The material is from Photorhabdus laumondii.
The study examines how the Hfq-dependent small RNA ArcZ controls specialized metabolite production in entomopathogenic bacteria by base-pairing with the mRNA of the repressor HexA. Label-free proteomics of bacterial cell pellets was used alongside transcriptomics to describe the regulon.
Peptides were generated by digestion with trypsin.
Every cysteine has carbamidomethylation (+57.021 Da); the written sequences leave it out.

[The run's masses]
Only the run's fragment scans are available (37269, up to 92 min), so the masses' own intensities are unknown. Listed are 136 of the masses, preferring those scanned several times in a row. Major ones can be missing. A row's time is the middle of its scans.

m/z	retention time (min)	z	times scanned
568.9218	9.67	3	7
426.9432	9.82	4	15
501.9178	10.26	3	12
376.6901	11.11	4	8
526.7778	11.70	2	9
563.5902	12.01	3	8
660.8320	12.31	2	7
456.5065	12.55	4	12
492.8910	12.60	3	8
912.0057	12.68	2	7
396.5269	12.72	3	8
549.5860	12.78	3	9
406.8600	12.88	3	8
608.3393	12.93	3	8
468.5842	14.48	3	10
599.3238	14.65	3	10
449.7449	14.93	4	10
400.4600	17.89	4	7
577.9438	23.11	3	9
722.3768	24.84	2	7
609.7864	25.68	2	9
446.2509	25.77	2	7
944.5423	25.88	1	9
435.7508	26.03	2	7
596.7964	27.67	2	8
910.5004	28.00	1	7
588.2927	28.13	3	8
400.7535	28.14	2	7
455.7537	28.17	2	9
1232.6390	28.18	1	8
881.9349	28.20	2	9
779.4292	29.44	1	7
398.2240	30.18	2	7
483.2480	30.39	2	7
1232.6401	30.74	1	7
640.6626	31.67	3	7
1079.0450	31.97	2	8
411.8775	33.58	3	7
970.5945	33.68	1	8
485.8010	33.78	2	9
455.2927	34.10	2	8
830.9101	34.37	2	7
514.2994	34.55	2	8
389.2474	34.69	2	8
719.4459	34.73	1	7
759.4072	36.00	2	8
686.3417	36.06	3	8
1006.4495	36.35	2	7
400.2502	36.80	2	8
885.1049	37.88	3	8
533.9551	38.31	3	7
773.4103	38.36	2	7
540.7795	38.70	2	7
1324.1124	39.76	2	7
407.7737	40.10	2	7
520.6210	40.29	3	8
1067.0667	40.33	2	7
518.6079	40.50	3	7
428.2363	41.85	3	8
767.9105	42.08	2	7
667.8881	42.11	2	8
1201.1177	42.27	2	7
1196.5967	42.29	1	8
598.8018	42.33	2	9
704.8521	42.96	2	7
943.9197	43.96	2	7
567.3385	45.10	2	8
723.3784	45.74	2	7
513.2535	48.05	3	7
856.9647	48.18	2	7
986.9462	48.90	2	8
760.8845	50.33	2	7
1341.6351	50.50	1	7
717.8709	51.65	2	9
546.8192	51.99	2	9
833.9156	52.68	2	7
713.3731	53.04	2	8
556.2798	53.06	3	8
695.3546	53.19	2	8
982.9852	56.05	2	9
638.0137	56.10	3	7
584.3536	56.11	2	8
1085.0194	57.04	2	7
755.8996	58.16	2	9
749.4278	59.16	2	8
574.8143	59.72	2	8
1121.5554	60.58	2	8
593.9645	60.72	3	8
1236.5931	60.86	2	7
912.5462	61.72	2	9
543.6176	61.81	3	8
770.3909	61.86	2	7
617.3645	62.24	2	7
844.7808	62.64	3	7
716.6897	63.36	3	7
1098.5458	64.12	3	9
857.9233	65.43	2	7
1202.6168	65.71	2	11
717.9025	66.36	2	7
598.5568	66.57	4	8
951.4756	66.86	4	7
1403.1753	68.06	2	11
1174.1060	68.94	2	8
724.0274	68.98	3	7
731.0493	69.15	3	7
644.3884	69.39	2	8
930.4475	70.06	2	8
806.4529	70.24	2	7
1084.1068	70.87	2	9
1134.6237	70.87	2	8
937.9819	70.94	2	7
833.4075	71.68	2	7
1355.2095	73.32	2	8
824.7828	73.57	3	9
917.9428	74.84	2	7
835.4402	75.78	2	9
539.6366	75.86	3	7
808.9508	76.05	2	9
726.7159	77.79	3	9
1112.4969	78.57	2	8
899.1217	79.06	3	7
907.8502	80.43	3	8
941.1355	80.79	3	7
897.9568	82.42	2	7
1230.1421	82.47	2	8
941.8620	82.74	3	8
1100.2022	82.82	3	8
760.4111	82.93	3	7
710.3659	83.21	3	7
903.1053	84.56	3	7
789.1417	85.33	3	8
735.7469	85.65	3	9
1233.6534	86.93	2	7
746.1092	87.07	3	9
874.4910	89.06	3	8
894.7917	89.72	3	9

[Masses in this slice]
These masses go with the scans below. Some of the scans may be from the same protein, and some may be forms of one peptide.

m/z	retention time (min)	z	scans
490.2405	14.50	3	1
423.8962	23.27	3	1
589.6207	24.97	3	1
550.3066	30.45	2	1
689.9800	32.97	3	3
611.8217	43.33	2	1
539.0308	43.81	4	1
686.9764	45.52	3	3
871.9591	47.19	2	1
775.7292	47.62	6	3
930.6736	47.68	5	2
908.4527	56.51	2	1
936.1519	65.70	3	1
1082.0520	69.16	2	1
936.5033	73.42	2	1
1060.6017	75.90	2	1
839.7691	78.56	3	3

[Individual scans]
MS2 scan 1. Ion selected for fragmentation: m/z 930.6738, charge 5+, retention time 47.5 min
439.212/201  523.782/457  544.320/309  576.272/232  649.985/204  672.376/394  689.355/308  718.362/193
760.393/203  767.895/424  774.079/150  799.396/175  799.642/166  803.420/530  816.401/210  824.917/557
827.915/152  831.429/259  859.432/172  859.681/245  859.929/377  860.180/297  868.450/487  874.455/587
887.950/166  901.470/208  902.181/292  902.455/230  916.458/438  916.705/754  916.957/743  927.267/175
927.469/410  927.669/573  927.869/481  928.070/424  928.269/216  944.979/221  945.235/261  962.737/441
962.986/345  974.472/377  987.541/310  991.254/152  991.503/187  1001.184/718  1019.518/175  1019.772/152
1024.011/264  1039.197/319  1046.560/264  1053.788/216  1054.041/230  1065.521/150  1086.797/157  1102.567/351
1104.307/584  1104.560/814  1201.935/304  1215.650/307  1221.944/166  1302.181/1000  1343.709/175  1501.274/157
Explained peaks:
y5 544.320
y6 672.376
y7 803.420
y8 874.455
y9 987.541
y10 1102.567
y11 1215.650
y12 1343.709
y20(3+) 774.079
y23(2+) 1302.181
y23(3+) 868.450
y24(3+) 901.470
y27(2+) 1501.274
y27(3+) 1001.184
y28(3+) 1039.197
y32(3+) 1201.935
b4 439.212
b5 576.272
b6 689.355
b7 760.393
b8 831.429
b10 1046.560
b10(2+) 523.782
b13(2+) 718.362
b14(2+) 767.895
b15(2+) 824.917
b17(2+) 916.957
b18(2+) 974.472
b18(3+) 649.985
b19(2+) 1024.011
b15-NH3(2+) 816.401
prec-NH3(5+) 927.267
prec-NH3(5+) M+1 927.469
prec-NH3(5+) M+2 927.669
prec-NH3(5+) M+3 927.869
Shortlist:
  HVAMHIAASKPEYVNPSDVPADVVDREHQIQLDIAMQSGKPR - probable

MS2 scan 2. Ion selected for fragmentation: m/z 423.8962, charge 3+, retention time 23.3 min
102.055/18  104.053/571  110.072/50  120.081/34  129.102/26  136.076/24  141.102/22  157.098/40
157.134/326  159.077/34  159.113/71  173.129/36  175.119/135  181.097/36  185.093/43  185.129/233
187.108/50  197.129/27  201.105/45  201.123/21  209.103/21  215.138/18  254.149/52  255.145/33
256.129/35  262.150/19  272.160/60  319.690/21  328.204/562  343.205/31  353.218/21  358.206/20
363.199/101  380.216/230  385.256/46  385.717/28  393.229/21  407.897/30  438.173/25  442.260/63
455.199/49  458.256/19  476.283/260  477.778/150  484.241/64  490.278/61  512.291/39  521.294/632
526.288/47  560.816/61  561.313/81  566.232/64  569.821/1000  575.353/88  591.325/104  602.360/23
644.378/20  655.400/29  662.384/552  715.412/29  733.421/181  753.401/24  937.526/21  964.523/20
Explained peaks:
y1 175.119
y3 385.256
y5 655.400
y5(2+) 328.204
y6(2+) 385.717
y7(2+) 442.260
y8(2+) 477.778
y9(2+) 521.294
y10(2+) 569.821
y10(3+) 380.216
y5-NH3(2+) 319.690
y6-NH3 753.401
y8-NH3 937.526
y9-H2O(2+) 512.291
y10-H2O(2+) 560.816
y10-NH3(2+) 561.313
a2 201.105
internal PS-CO 157.098
internal AL-CO 157.134
internal SA 159.077
internal PS 185.093
internal AL 185.129
internal SAL-H2O 254.149
internal PSA 256.129
internal SAL 272.160
internal PSALD 484.241
imm M 104.053
Shortlist:
  MPSALDNRPLR - secure
Source protein: UvrABC system protein B (uvrB, Q7N6Q1)
Likely co-fragmented peptide: HADNQLTFAPR (3+, m/z 423.88): b2 209.103, y3 343.205, b4 438.173, y4 490.278, b5 566.232, y5 591.325

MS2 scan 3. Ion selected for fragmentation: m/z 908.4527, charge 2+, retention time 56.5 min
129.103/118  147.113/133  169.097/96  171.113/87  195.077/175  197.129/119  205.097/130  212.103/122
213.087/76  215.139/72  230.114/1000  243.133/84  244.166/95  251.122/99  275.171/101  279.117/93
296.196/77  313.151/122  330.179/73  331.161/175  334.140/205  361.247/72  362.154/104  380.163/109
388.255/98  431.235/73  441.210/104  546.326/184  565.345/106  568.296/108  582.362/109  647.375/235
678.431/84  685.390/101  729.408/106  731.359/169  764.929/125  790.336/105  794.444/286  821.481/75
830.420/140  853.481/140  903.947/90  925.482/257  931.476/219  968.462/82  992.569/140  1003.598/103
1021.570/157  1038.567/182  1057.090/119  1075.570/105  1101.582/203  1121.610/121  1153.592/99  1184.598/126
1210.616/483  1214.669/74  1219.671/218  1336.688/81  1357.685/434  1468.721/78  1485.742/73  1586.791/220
Explained peaks:
y1 147.113
y2 275.171
y3 388.255
y5 546.326
y6 647.375
y7 794.444
y8 925.482
y9 1038.567
y10 1153.592
y11 1210.616
y12 1357.685
y13 1485.742
y14 1586.791
b2 230.114
b3 331.161
y1-H2O 129.103
y10-H2O(2+) 568.296
y13-NH3 1468.721
b2-H2O 212.103
b2-NH3 213.087
b3-H2O 313.151
b4-H2O 441.210
internal TL-H2O 197.129
internal FG 205.097
internal TL 215.139
internal MF-CO 251.122
internal MF 279.117
internal MFT-H2O 362.154
internal MFT 380.163
Shortlist:
  TQTQFGDLMFTGTLQK - secure
Source protein: Photorhabdus luminescens subsp. laumondii TTO1 complete genome segment 9/17 (plu2400, Q7N4E0)

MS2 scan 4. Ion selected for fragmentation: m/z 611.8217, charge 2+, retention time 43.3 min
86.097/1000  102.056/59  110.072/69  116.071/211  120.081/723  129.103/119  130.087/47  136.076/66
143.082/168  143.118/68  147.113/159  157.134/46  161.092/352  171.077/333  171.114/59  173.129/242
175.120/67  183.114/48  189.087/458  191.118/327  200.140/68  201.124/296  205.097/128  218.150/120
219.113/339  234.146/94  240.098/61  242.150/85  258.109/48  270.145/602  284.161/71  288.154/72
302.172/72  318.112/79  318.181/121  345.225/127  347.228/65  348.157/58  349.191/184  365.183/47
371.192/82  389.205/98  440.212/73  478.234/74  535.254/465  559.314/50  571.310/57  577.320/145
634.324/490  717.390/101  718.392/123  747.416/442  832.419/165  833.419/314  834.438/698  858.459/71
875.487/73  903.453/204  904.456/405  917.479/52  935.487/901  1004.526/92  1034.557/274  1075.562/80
Explained peaks:
y1 147.113
y2 218.150
y3 349.191
y4 478.234
y5 535.254
y6 634.324
y8 834.438
y9 935.487
y10 1034.557
b2 189.087
b3 288.154
b4 389.205
y1-H2O 129.103
y1-NH3 130.087
y2-H2O 200.140
y2-NH3 201.124
y9-H2O 917.479
b2-H2O 171.077
b3-H2O 270.145
b4-H2O 371.192
b6-H2O 571.310
a2 161.092
internal TVT-H2O 284.161
internal TVT 302.172
internal GEM 318.112
imm L/I 86.097
imm E 102.056
Shortlist:
  STVTSLVGEMAK - secure
Source protein: UDP-N-acetylmuramoylalanine--D-glutamate ligase (murD, Q7N145)

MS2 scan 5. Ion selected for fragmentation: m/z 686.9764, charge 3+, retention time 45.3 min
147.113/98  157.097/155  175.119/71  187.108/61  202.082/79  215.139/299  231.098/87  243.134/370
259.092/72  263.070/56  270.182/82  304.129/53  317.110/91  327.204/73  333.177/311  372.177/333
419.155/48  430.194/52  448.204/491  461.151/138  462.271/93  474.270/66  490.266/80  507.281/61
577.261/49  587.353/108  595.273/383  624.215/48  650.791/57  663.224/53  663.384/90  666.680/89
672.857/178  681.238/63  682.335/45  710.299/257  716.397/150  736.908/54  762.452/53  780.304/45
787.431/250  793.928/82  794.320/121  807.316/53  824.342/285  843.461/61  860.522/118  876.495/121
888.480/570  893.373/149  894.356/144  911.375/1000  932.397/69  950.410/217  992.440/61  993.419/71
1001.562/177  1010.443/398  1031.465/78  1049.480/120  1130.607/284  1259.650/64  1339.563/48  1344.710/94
Explained peaks: none
Shortlist: not identified

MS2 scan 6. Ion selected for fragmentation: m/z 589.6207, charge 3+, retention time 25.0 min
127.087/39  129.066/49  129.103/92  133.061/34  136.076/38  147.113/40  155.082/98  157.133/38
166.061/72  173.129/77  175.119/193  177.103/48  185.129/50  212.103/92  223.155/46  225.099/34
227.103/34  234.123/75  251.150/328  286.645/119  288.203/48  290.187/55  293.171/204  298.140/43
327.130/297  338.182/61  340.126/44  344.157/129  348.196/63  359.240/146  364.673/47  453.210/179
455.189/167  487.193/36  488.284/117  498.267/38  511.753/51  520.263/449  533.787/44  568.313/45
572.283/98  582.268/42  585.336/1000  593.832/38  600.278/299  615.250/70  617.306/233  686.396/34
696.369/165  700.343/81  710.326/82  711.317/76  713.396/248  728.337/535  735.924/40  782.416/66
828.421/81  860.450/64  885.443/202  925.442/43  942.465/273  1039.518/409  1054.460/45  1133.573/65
Explained peaks:
y1 175.119
y2 288.203
y3 359.240
y4 488.284
y5 585.336
y5(2+) 293.171
y6 713.396
y7 828.421
y8 885.443
y9 942.465
y10 1039.518
y10(2+) 520.263
b2 251.150
b3 338.182
b4 453.210
b5 600.278
b6 728.337
b6(2+) 364.673
b10 1054.460
y5-NH3 568.313
y6-NH3 696.369
y6-H2O(2+) 348.196
y9-NH3 925.442
y10-NH3(2+) 511.753
b5-H2O 582.268
b6-H2O 710.326
b6-NH3 711.317
a2 223.155
a5 572.283
a6 700.343
internal PG-CO 127.087
internal PG 155.082
internal AI-CO 157.133
internal AI 185.129
internal PGG 212.103
internal HS 225.099
internal PE 227.103
internal PEA 298.140
internal PGGD 327.130
internal HSD 340.126
internal PGGDQ 455.189
internal HSDF 487.193
Shortlist:
  LHSDFQPGGDQPEAIR - secure
Source protein: UvrABC system protein B (uvrB, Q7N6Q1)

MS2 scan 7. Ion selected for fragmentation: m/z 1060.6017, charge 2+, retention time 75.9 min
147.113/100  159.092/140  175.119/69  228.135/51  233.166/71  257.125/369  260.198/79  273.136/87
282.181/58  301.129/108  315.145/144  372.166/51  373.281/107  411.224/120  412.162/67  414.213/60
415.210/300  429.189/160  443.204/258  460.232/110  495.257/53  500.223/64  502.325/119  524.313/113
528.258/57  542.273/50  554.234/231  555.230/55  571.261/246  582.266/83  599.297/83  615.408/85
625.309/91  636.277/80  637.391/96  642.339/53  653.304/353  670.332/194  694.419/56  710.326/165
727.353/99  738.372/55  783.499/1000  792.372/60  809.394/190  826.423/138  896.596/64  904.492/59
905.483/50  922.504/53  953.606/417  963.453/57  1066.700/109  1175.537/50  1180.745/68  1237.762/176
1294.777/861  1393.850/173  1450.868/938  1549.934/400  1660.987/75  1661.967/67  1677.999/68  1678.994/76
Explained peaks:
y1 147.113
y2 260.198
y3 373.281
y4 502.325
y5 615.408
y7 783.499
y9 953.606
y10 1066.700
y12 1237.762
y13 1294.777
y14 1393.850
y15 1450.868
y16 1549.934
y17 1677.999
b3 257.125
b4 443.204
b5 571.261
b6 670.332
b7 727.353
b8 826.423
b5-NH3 554.234
b6-NH3 653.304
b7-NH3 710.326
b8-NH3 809.394
a4 415.210
a6 642.339
internal QV 228.135
internal NW-CO 273.136
internal LPA 282.181
internal NW 301.129
internal WQ 315.145
internal ANW 372.166
internal PALE 411.224
internal WQV 414.213
internal NWQ 429.189
internal ANWQ 500.223
internal PALEL 524.313
internal NWQV 528.258
internal PALELL 637.391
imm W 159.092
b5-NH3 M+1 555.230
y17 M+1 1678.994
Shortlist:
  AANWQVGVGGNIGLPALELLK - secure
Source protein: UDP-N-acetylmuramoylalanine--D-glutamate ligase (murD, Q7N145)

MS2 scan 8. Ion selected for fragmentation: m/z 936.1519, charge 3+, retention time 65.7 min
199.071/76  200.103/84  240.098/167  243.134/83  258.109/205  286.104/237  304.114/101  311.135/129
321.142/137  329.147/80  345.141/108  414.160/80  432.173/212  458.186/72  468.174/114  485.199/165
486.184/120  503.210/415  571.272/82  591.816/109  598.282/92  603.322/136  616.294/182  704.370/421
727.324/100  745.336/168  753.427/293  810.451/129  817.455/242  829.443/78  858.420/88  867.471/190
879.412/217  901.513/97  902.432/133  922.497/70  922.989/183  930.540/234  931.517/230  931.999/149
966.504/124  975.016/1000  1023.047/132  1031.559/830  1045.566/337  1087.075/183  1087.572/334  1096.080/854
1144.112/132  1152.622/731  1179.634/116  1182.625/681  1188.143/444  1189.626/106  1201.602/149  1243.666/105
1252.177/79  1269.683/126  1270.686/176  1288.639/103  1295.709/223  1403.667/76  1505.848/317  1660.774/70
Explained peaks:
y5 603.322
y6 704.370
y7 817.455
y8 930.540
y9 1045.566
y10 1182.625
y10(2+) 591.816
y11 1295.709
y13 1505.848
y13(2+) 753.427
y14(2+) 810.451
y15(2+) 867.471
y17(2+) 975.016
y18(2+) 1031.559
y19(2+) 1096.080
y20(2+) 1152.622
y21(2+) 1188.143
y22(2+) 1252.177
b3 304.114
b4 432.173
b5 503.210
b6 616.294
b7 745.336
b8 858.420
y16-H2O(2+) 922.497
y16-NH3(2+) 922.989
y17-NH3(2+) 966.504
y18-NH3(2+) 1023.047
y19-H2O(2+) 1087.075
y19-NH3(2+) 1087.572
y20-NH3(2+) 1144.112
y21-NH3(2+) 1179.634
y22-NH3(2+) 1243.666
b3-H2O 286.104
b4-H2O 414.160
b5-H2O 485.199
b5-NH3 486.184
b6-H2O 598.282
b7-H2O 727.324
internal QA 200.103
internal EQ-H2O 240.098
internal LE 243.134
internal EQ 258.109
internal EQA-H2O 311.135
internal EQA 329.147
internal SEQ 345.141
Shortlist:
  SSEQALELSQNNPLLHDLITSNNLR - secure
Source protein: Photorhabdus luminescens subsp. laumondii TTO1 complete genome segment 9/17 (plu2400, Q7N4E0)
Likely co-fragmented peptide: LPGAEDSPEQMWEILR (2+, m/z 935.95): y9 1201.602, y10 1288.639, y11 1403.667, y14 1660.774

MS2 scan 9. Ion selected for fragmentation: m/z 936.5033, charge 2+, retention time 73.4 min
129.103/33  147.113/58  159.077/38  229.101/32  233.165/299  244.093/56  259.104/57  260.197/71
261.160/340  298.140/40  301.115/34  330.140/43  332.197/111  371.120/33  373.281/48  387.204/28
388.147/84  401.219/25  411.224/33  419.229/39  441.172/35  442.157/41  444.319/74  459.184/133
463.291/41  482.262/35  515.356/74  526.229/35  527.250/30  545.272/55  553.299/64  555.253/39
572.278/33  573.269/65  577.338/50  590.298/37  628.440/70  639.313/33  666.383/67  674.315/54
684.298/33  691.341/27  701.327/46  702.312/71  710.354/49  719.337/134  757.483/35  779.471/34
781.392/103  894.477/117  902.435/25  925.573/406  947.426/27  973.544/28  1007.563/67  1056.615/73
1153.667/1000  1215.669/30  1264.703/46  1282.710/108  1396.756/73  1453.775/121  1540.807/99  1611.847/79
Explained peaks:
y1 147.113
y2 260.197
y3 373.281
y4 444.319
y5 515.356
y6 628.440
y7 757.483
y9 925.573
y9(2+) 463.291
y10 1056.615
y11 1153.667
y11(2+) 577.338
y12 1282.710
y13 1396.756
y14 1453.775
y15 1540.807
y16 1611.847
b2 261.160
b3 332.197
b4 419.229
b6 590.298
b7 719.337
b9 947.426
y1-H2O 129.103
y12-H2O 1264.703
b4-H2O 401.219
b6-NH3 573.269
b7-H2O 701.327
b7-NH3 702.312
a2 233.165
a7 691.341
internal AS 159.077
internal PM 229.101
internal NE 244.093
internal SGN 259.104
internal PAE 298.140
internal GNE 301.115
internal ASGN 330.140
internal SGNE 388.147
internal PAEL 411.224
internal PAELA 482.262
internal PMPAE 526.229
internal PAELAA 553.299
internal PMPAEL 639.313
Shortlist:
  FLASGNEPMPAELAALLK - secure
Source protein: Photorhabdus luminescens subsp. laumondii TTO1 complete genome segment 9/17 (plu2400, Q7N4E0)

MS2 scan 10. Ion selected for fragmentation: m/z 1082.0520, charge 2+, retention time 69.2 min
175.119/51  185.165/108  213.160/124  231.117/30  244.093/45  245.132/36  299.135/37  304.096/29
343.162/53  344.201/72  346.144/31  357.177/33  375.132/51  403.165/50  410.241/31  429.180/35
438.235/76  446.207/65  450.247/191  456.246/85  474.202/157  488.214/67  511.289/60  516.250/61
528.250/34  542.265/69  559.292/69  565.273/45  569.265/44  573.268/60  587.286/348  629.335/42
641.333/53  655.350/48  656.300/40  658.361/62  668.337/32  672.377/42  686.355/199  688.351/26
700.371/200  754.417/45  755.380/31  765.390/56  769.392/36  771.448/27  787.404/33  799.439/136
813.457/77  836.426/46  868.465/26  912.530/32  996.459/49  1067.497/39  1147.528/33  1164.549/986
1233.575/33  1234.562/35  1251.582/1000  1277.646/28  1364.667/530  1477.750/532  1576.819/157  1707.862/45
Explained peaks:
y1 175.119
y3 450.247
y4 565.273
y6 765.390
y7 836.426
y8 996.459
y9 1067.497
y10 1164.549
y11 1251.582
y12 1364.667
y13 1477.750
y14 1576.819
y15 1707.862
b2 213.160
b5 456.246
b6 587.286
b7 686.355
b8 799.439
b9 912.530
y10-NH3 1147.528
y11-H2O 1233.575
y11-NH3 1234.562
b5-H2O 438.235
a2 185.165
a6 559.292
a7 658.361
a8 771.448
internal MV 231.117
internal DQ 244.093
internal GDM 304.096
internal VAGD 343.162
internal MVL 344.201
internal DMV 346.144
internal LDQ 357.177
internal AGDM 375.132
internal GDMV 403.165
Shortlist:
  LVAGDMVLLSPACASLDQFR - secure
Source protein: UDP-N-acetylmuramoylalanine--D-glutamate ligase (murD, Q7N145)

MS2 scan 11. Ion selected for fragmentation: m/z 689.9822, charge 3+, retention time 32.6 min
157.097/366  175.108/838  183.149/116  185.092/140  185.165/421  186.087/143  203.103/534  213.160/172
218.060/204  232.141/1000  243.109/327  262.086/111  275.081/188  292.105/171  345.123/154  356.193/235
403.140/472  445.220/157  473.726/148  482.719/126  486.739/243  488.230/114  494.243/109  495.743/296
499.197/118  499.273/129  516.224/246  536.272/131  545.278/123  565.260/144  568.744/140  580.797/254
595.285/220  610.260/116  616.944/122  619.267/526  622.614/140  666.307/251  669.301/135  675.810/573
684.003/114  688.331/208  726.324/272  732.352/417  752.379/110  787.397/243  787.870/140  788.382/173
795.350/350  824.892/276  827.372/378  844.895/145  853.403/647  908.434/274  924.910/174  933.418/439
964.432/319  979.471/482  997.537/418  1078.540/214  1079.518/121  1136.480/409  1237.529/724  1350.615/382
Explained peaks: none
Shortlist: no peptide assigned
Seems to contain ions of: KFQYGQHTVAIETGMMAR (3+, m/z 690.01): y5 565.260, y6 666.307, b6 752.379, y7 795.350, y8 908.434, y9 979.471, y10 1078.540

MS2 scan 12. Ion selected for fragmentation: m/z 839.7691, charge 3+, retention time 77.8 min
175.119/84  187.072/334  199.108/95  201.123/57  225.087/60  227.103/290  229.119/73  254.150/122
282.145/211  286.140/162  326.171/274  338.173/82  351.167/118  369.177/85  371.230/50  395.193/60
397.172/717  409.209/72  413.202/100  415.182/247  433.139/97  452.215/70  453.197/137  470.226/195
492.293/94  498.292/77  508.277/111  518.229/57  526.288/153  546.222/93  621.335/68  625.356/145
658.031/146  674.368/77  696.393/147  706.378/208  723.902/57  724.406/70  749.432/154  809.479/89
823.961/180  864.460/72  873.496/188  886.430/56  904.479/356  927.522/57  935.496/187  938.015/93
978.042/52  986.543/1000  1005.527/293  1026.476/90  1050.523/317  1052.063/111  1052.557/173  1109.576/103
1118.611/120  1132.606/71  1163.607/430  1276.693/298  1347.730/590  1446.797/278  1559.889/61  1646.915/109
Explained peaks:
y1 175.119
y4 492.293
y5 621.335
y6 749.432
y7 864.460
y8 935.496
y9 1050.523
y10 1163.607
y11 1276.693
y12 1347.730
y12(2+) 674.368
y13 1446.797
y13(2+) 723.902
y14 1559.889
y15 1646.915
y15(2+) 823.961
y16(2+) 873.496
y17(2+) 938.015
y18(2+) 986.543
y19(2+) 1052.063
y20(2+) 1109.576
b2 187.072
b4 415.182
b5 546.222
b3-H2O 282.145
b4-H2O 397.172
a5 518.229
internal PE-CO 199.108
internal SL 201.123
internal PE 227.103
internal LD 229.119
internal GLD 286.140
internal PEV 326.171
internal SLVA 371.230
internal PEVS 413.202
internal PEVSL 526.288
internal PEVSLV 625.356
y13(2+) M+1 724.406
y19(2+) M+1 1052.557
Shortlist:
  EGLDMPEVSLVAILDADKEGFLR - secure
Source protein: UvrABC system protein B (uvrB, Q7N6Q1)

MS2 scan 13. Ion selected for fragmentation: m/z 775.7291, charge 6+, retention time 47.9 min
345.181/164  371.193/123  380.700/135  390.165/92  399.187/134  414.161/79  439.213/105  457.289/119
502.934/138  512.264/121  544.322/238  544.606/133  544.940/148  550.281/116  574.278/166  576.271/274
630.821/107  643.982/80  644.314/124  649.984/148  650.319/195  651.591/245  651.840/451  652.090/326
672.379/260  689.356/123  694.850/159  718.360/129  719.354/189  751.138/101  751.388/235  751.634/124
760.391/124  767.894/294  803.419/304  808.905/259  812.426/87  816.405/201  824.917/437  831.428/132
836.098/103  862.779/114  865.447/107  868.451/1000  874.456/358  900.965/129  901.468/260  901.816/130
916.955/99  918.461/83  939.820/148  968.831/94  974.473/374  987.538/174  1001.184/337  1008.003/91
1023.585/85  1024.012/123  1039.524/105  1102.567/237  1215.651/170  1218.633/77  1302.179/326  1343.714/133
Same neutral mass as scan 1, at another charge and at about the same time. The peaks in common include that scan's y9, y10, y11, y12, y23(2+), y23(3+), y24(3+) and y27(3+).
Explained peaks:
y4 457.289
y5 544.322
y6 672.379
y7 803.419
y8 874.456
y9 987.538
y10 1102.567
y11 1215.651
y12 1343.714
y21(3+) 812.426
y22(3+) 836.098
y23(2+) 1302.179
y23(3+) 868.451
y24(3+) 901.468
y25(3+) 939.820
y26(3+) 968.831
y27(3+) 1001.184
b4 439.213
b5 576.271
b6 689.356
b6(2+) 345.181
b7 760.391
b7(2+) 380.700
b8 831.428
b9 918.461
b13(2+) 718.360
b14(2+) 767.894
b14(3+) 512.264
b15(2+) 824.917
b15(3+) 550.281
b17(2+) 916.955
b18(2+) 974.473
b18(3+) 649.984
b19(2+) 1024.012
b15-NH3(2+) 816.405
internal PEY 390.165
internal PSDV 399.187
internal NPSD 414.161
b18(3+) M+1 650.319
y24(3+) M+1 901.816
Shortlist:
  HVAMHIAASKPEYVNPSDVPADVVDREHQIQLDIAMQSGKPR - probable

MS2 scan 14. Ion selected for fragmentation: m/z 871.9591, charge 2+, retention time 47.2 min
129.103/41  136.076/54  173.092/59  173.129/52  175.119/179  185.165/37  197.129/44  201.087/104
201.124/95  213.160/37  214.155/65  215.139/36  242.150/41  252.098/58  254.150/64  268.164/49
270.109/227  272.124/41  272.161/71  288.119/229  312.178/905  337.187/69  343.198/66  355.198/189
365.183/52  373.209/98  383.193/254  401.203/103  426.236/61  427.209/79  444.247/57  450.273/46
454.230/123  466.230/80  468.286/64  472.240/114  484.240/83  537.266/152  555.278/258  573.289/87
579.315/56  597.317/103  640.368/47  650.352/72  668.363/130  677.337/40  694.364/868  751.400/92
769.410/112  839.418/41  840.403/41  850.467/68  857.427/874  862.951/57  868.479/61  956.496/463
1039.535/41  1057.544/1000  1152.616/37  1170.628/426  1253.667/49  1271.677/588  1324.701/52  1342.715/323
Explained peaks:
y1 175.119
y2 312.178
y3 427.209
y5 597.317
y6 694.364
y7 857.427
y8 956.496
y9 1057.544
y10 1170.628
y11 1271.677
y12 1342.715
b2 201.087
b3 288.119
b4 401.203
b5 472.240
b6 573.289
y6-NH3 677.337
y7-H2O 839.418
y7-NH3 840.403
y9-H2O 1039.535
y10-H2O 1152.616
y11-H2O 1253.667
y12-H2O 1324.701
b3-H2O 270.109
b4-H2O 383.193
b5-H2O 454.230
b6-H2O 555.278
b7-H2O 668.363
b8-H2O 769.410
b9-H2O 868.479
a2 173.092
a4 373.209
a5 444.247
prec-H2O(2+) 862.951
internal SL-CO 173.129
internal TL-H2O 197.129
internal SL 201.124
internal TL 215.139
internal ASL-H2O 254.150
internal PGL 268.164
internal ASL 272.161
internal ASLA 343.198
imm Y 136.076
Shortlist:
  EASLATLTVYPGLDHR - secure
Source protein: UDP-N-acetylmuramoylalanine--D-glutamate ligase (murD, Q7N145)

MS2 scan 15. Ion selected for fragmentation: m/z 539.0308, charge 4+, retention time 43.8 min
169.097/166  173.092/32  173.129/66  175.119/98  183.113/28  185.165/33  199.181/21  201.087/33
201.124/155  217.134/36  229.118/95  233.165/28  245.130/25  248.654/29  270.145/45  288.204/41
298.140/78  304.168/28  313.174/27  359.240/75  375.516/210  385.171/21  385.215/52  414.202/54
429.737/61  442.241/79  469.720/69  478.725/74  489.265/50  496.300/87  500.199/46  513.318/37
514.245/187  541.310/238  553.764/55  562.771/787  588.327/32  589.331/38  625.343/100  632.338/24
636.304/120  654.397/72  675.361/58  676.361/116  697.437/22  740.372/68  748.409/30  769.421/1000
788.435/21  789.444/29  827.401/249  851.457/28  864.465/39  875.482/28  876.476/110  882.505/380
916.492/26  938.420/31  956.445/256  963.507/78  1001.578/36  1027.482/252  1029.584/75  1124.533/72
Explained peaks:
y1 175.119
y2 288.204
y3 359.240
y4 496.300
y4(2+) 248.654
y5 625.343
y5(2+) 313.174
y6 740.372
y7 827.401
y7(2+) 414.202
y8 956.445
y8(2+) 478.725
y9 1027.482
y9(2+) 514.245
y10 1124.533
y10(2+) 562.771
y10(3+) 375.516
y11(2+) 636.304
b4 442.241
b5 541.310
b6 654.397
b7 769.421
b7(2+) 385.215
b8 882.505
y5-H2O(2+) 304.168
y8-H2O(2+) 469.720
y10-H2O(2+) 553.764
a5 513.318
internal PA 169.097
internal AE-CO 173.092
internal AE 201.087
internal EV-CO 201.124
internal FP-CO 217.134
internal EV 229.118
internal FP 245.130
internal PAE 298.140
internal PAES 385.171
internal IDIF 489.265
internal PAESD 500.199
Shortlist:
  VRGEVIDIFPAESDEHALR - secure
Source protein: UvrABC system protein B (uvrB, Q7N6Q1)

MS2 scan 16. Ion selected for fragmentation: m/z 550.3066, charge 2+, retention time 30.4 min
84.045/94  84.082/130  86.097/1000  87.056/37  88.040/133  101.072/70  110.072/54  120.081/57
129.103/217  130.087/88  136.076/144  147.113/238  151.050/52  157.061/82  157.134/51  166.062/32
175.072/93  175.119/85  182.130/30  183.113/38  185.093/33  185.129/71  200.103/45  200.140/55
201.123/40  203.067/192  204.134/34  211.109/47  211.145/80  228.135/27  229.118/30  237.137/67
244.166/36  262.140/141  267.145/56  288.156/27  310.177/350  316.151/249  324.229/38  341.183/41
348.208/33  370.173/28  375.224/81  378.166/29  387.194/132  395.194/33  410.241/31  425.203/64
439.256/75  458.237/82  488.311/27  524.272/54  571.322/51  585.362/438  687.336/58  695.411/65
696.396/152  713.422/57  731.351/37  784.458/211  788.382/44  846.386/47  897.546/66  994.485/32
Explained peaks:
y1 147.113
y2 262.140
y3 375.224
y4 488.311
y5 585.362
y6 713.422
y7 784.458
y8 897.546
b2 203.067
b3 316.151
y1-H2O 129.103
y1-NH3 130.087
y6-H2O 695.411
y6-NH3 696.396
y6-H2O(2+) 348.208
a2 175.072
a3 288.156
internal LA-CO 157.134
internal LA 185.129
internal AQ 200.103
internal DL-CO 201.123
internal PL 211.145
internal DL 229.118
internal PLI 324.229
internal LAQP 410.241
internal PLID 439.256
imm Q-NH3 84.045
imm K-NH3 84.082
imm L/I 86.097
imm D 88.040
imm Q 101.072
Shortlist:
  SDLAQPLIDK - secure
Source protein: Photorhabdus luminescens subsp. laumondii TTO1 complete genome segment 9/17 (plu2400, Q7N4E0)

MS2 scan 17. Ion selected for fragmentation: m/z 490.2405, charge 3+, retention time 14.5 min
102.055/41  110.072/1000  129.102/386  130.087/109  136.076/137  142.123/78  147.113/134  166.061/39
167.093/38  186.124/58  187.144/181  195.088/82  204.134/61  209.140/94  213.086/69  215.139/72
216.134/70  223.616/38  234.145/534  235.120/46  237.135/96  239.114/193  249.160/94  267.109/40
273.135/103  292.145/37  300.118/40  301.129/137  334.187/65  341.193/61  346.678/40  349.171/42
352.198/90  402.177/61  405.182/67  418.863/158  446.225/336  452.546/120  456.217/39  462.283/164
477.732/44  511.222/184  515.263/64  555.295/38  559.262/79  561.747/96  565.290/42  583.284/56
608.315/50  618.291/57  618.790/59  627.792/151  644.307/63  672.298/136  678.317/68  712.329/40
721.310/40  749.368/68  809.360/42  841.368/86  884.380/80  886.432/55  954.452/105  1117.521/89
Explained peaks:
y1 147.113
y2 234.145
y3 349.171
y4 446.225
y4(2+) 223.616
y5 583.284
y5(2+) 292.145
y6 712.329
y7 841.368
y8 954.452
y8(2+) 477.732
y9 1117.521
y9(2+) 559.262
y10(2+) 627.792
y10(3+) 418.863
y11(2+) 678.317
y11(3+) 452.546
b2 215.139
b3 352.198
b4 515.263
b7 886.432
b10(2+) 618.291
y1-H2O 129.102
y1-NH3 130.087
y2-H2O 216.134
y10-H2O(2+) 618.790
b3-H2O 334.187
a2 187.144
internal PD 213.086
internal HP 235.120
internal TH 239.114
internal EH 267.109
internal HY-CO 273.135
internal PDS 300.118
internal HY 301.129
internal THY 402.177
imm E 102.055
imm H 110.072
imm Y 136.076
Shortlist:
  ITHYLEEHPDSK - secure
Source protein: Photorhabdus luminescens subsp. laumondii TTO1 complete genome segment 9/17 (plu2400, Q7N4E0)

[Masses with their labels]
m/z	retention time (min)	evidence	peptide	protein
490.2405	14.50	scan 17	ITHYLEEHPDSK	Photorhabdus luminescens subsp. laumondii TTO1 complete genome segment 9/17 (Q7N4E0)
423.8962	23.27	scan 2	MPSALDNRPLR	uvrB
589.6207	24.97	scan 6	LHSDFQPGGDQPEAIR	uvrB
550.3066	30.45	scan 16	SDLAQPLIDK	Photorhabdus luminescens subsp. laumondii TTO1 complete genome segment 9/17 (Q7N4E0)
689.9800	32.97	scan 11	no label	-
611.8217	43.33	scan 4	STVTSLVGEMAK	murD
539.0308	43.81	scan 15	VRGEVIDIFPAESDEHALR	uvrB
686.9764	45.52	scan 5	no label	-
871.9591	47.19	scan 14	EASLATLTVYPGLDHR	murD
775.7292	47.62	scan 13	HVAMHIAASKPEYVNPSDVPADVVDREHQIQLDIAMQSGKPR	-
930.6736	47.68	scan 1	HVAMHIAASKPEYVNPSDVPADVVDREHQIQLDIAMQSGKPR	-
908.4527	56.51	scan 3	TQTQFGDLMFTGTLQK	Photorhabdus luminescens subsp. laumondii TTO1 complete genome segment 9/17 (Q7N4E0)
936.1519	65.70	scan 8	SSEQALELSQNNPLLHDLITSNNLR	Photorhabdus luminescens subsp. laumondii TTO1 complete genome segment 9/17 (Q7N4E0)
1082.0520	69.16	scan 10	LVAGDMVLLSPACASLDQFR	murD
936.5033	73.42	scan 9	FLASGNEPMPAELAALLK	Photorhabdus luminescens subsp. laumondii TTO1 complete genome segment 9/17 (Q7N4E0)
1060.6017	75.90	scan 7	AANWQVGVGGNIGLPALELLK	murD
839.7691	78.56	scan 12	EGLDMPEVSLVAILDADKEGFLR	uvrB

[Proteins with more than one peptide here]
- Scans 2, 6, 12 and 15: 4 peptides of UvrABC system protein B (uvrB, Q7N6Q1). These scans cover residues 7-22, 195-213, 368-378 and 508-530 of its 669 residues.
- Scans 3, 8, 9, 16 and 17: 5 peptides of Photorhabdus luminescens subsp. laumondii TTO1 complete genome segment 9/17 (plu2400, Q7N4E0). These scans cover residues 54-78, 121-132, 140-155 and 413-440 of its 568 residues.
- Scans 4, 7, 10 and 14: 4 peptides of UDP-N-acetylmuramoylalanine--D-glutamate ligase (murD, Q7N145). These scans cover residues 117-149, 286-301 and 400-419 of its 436 residues.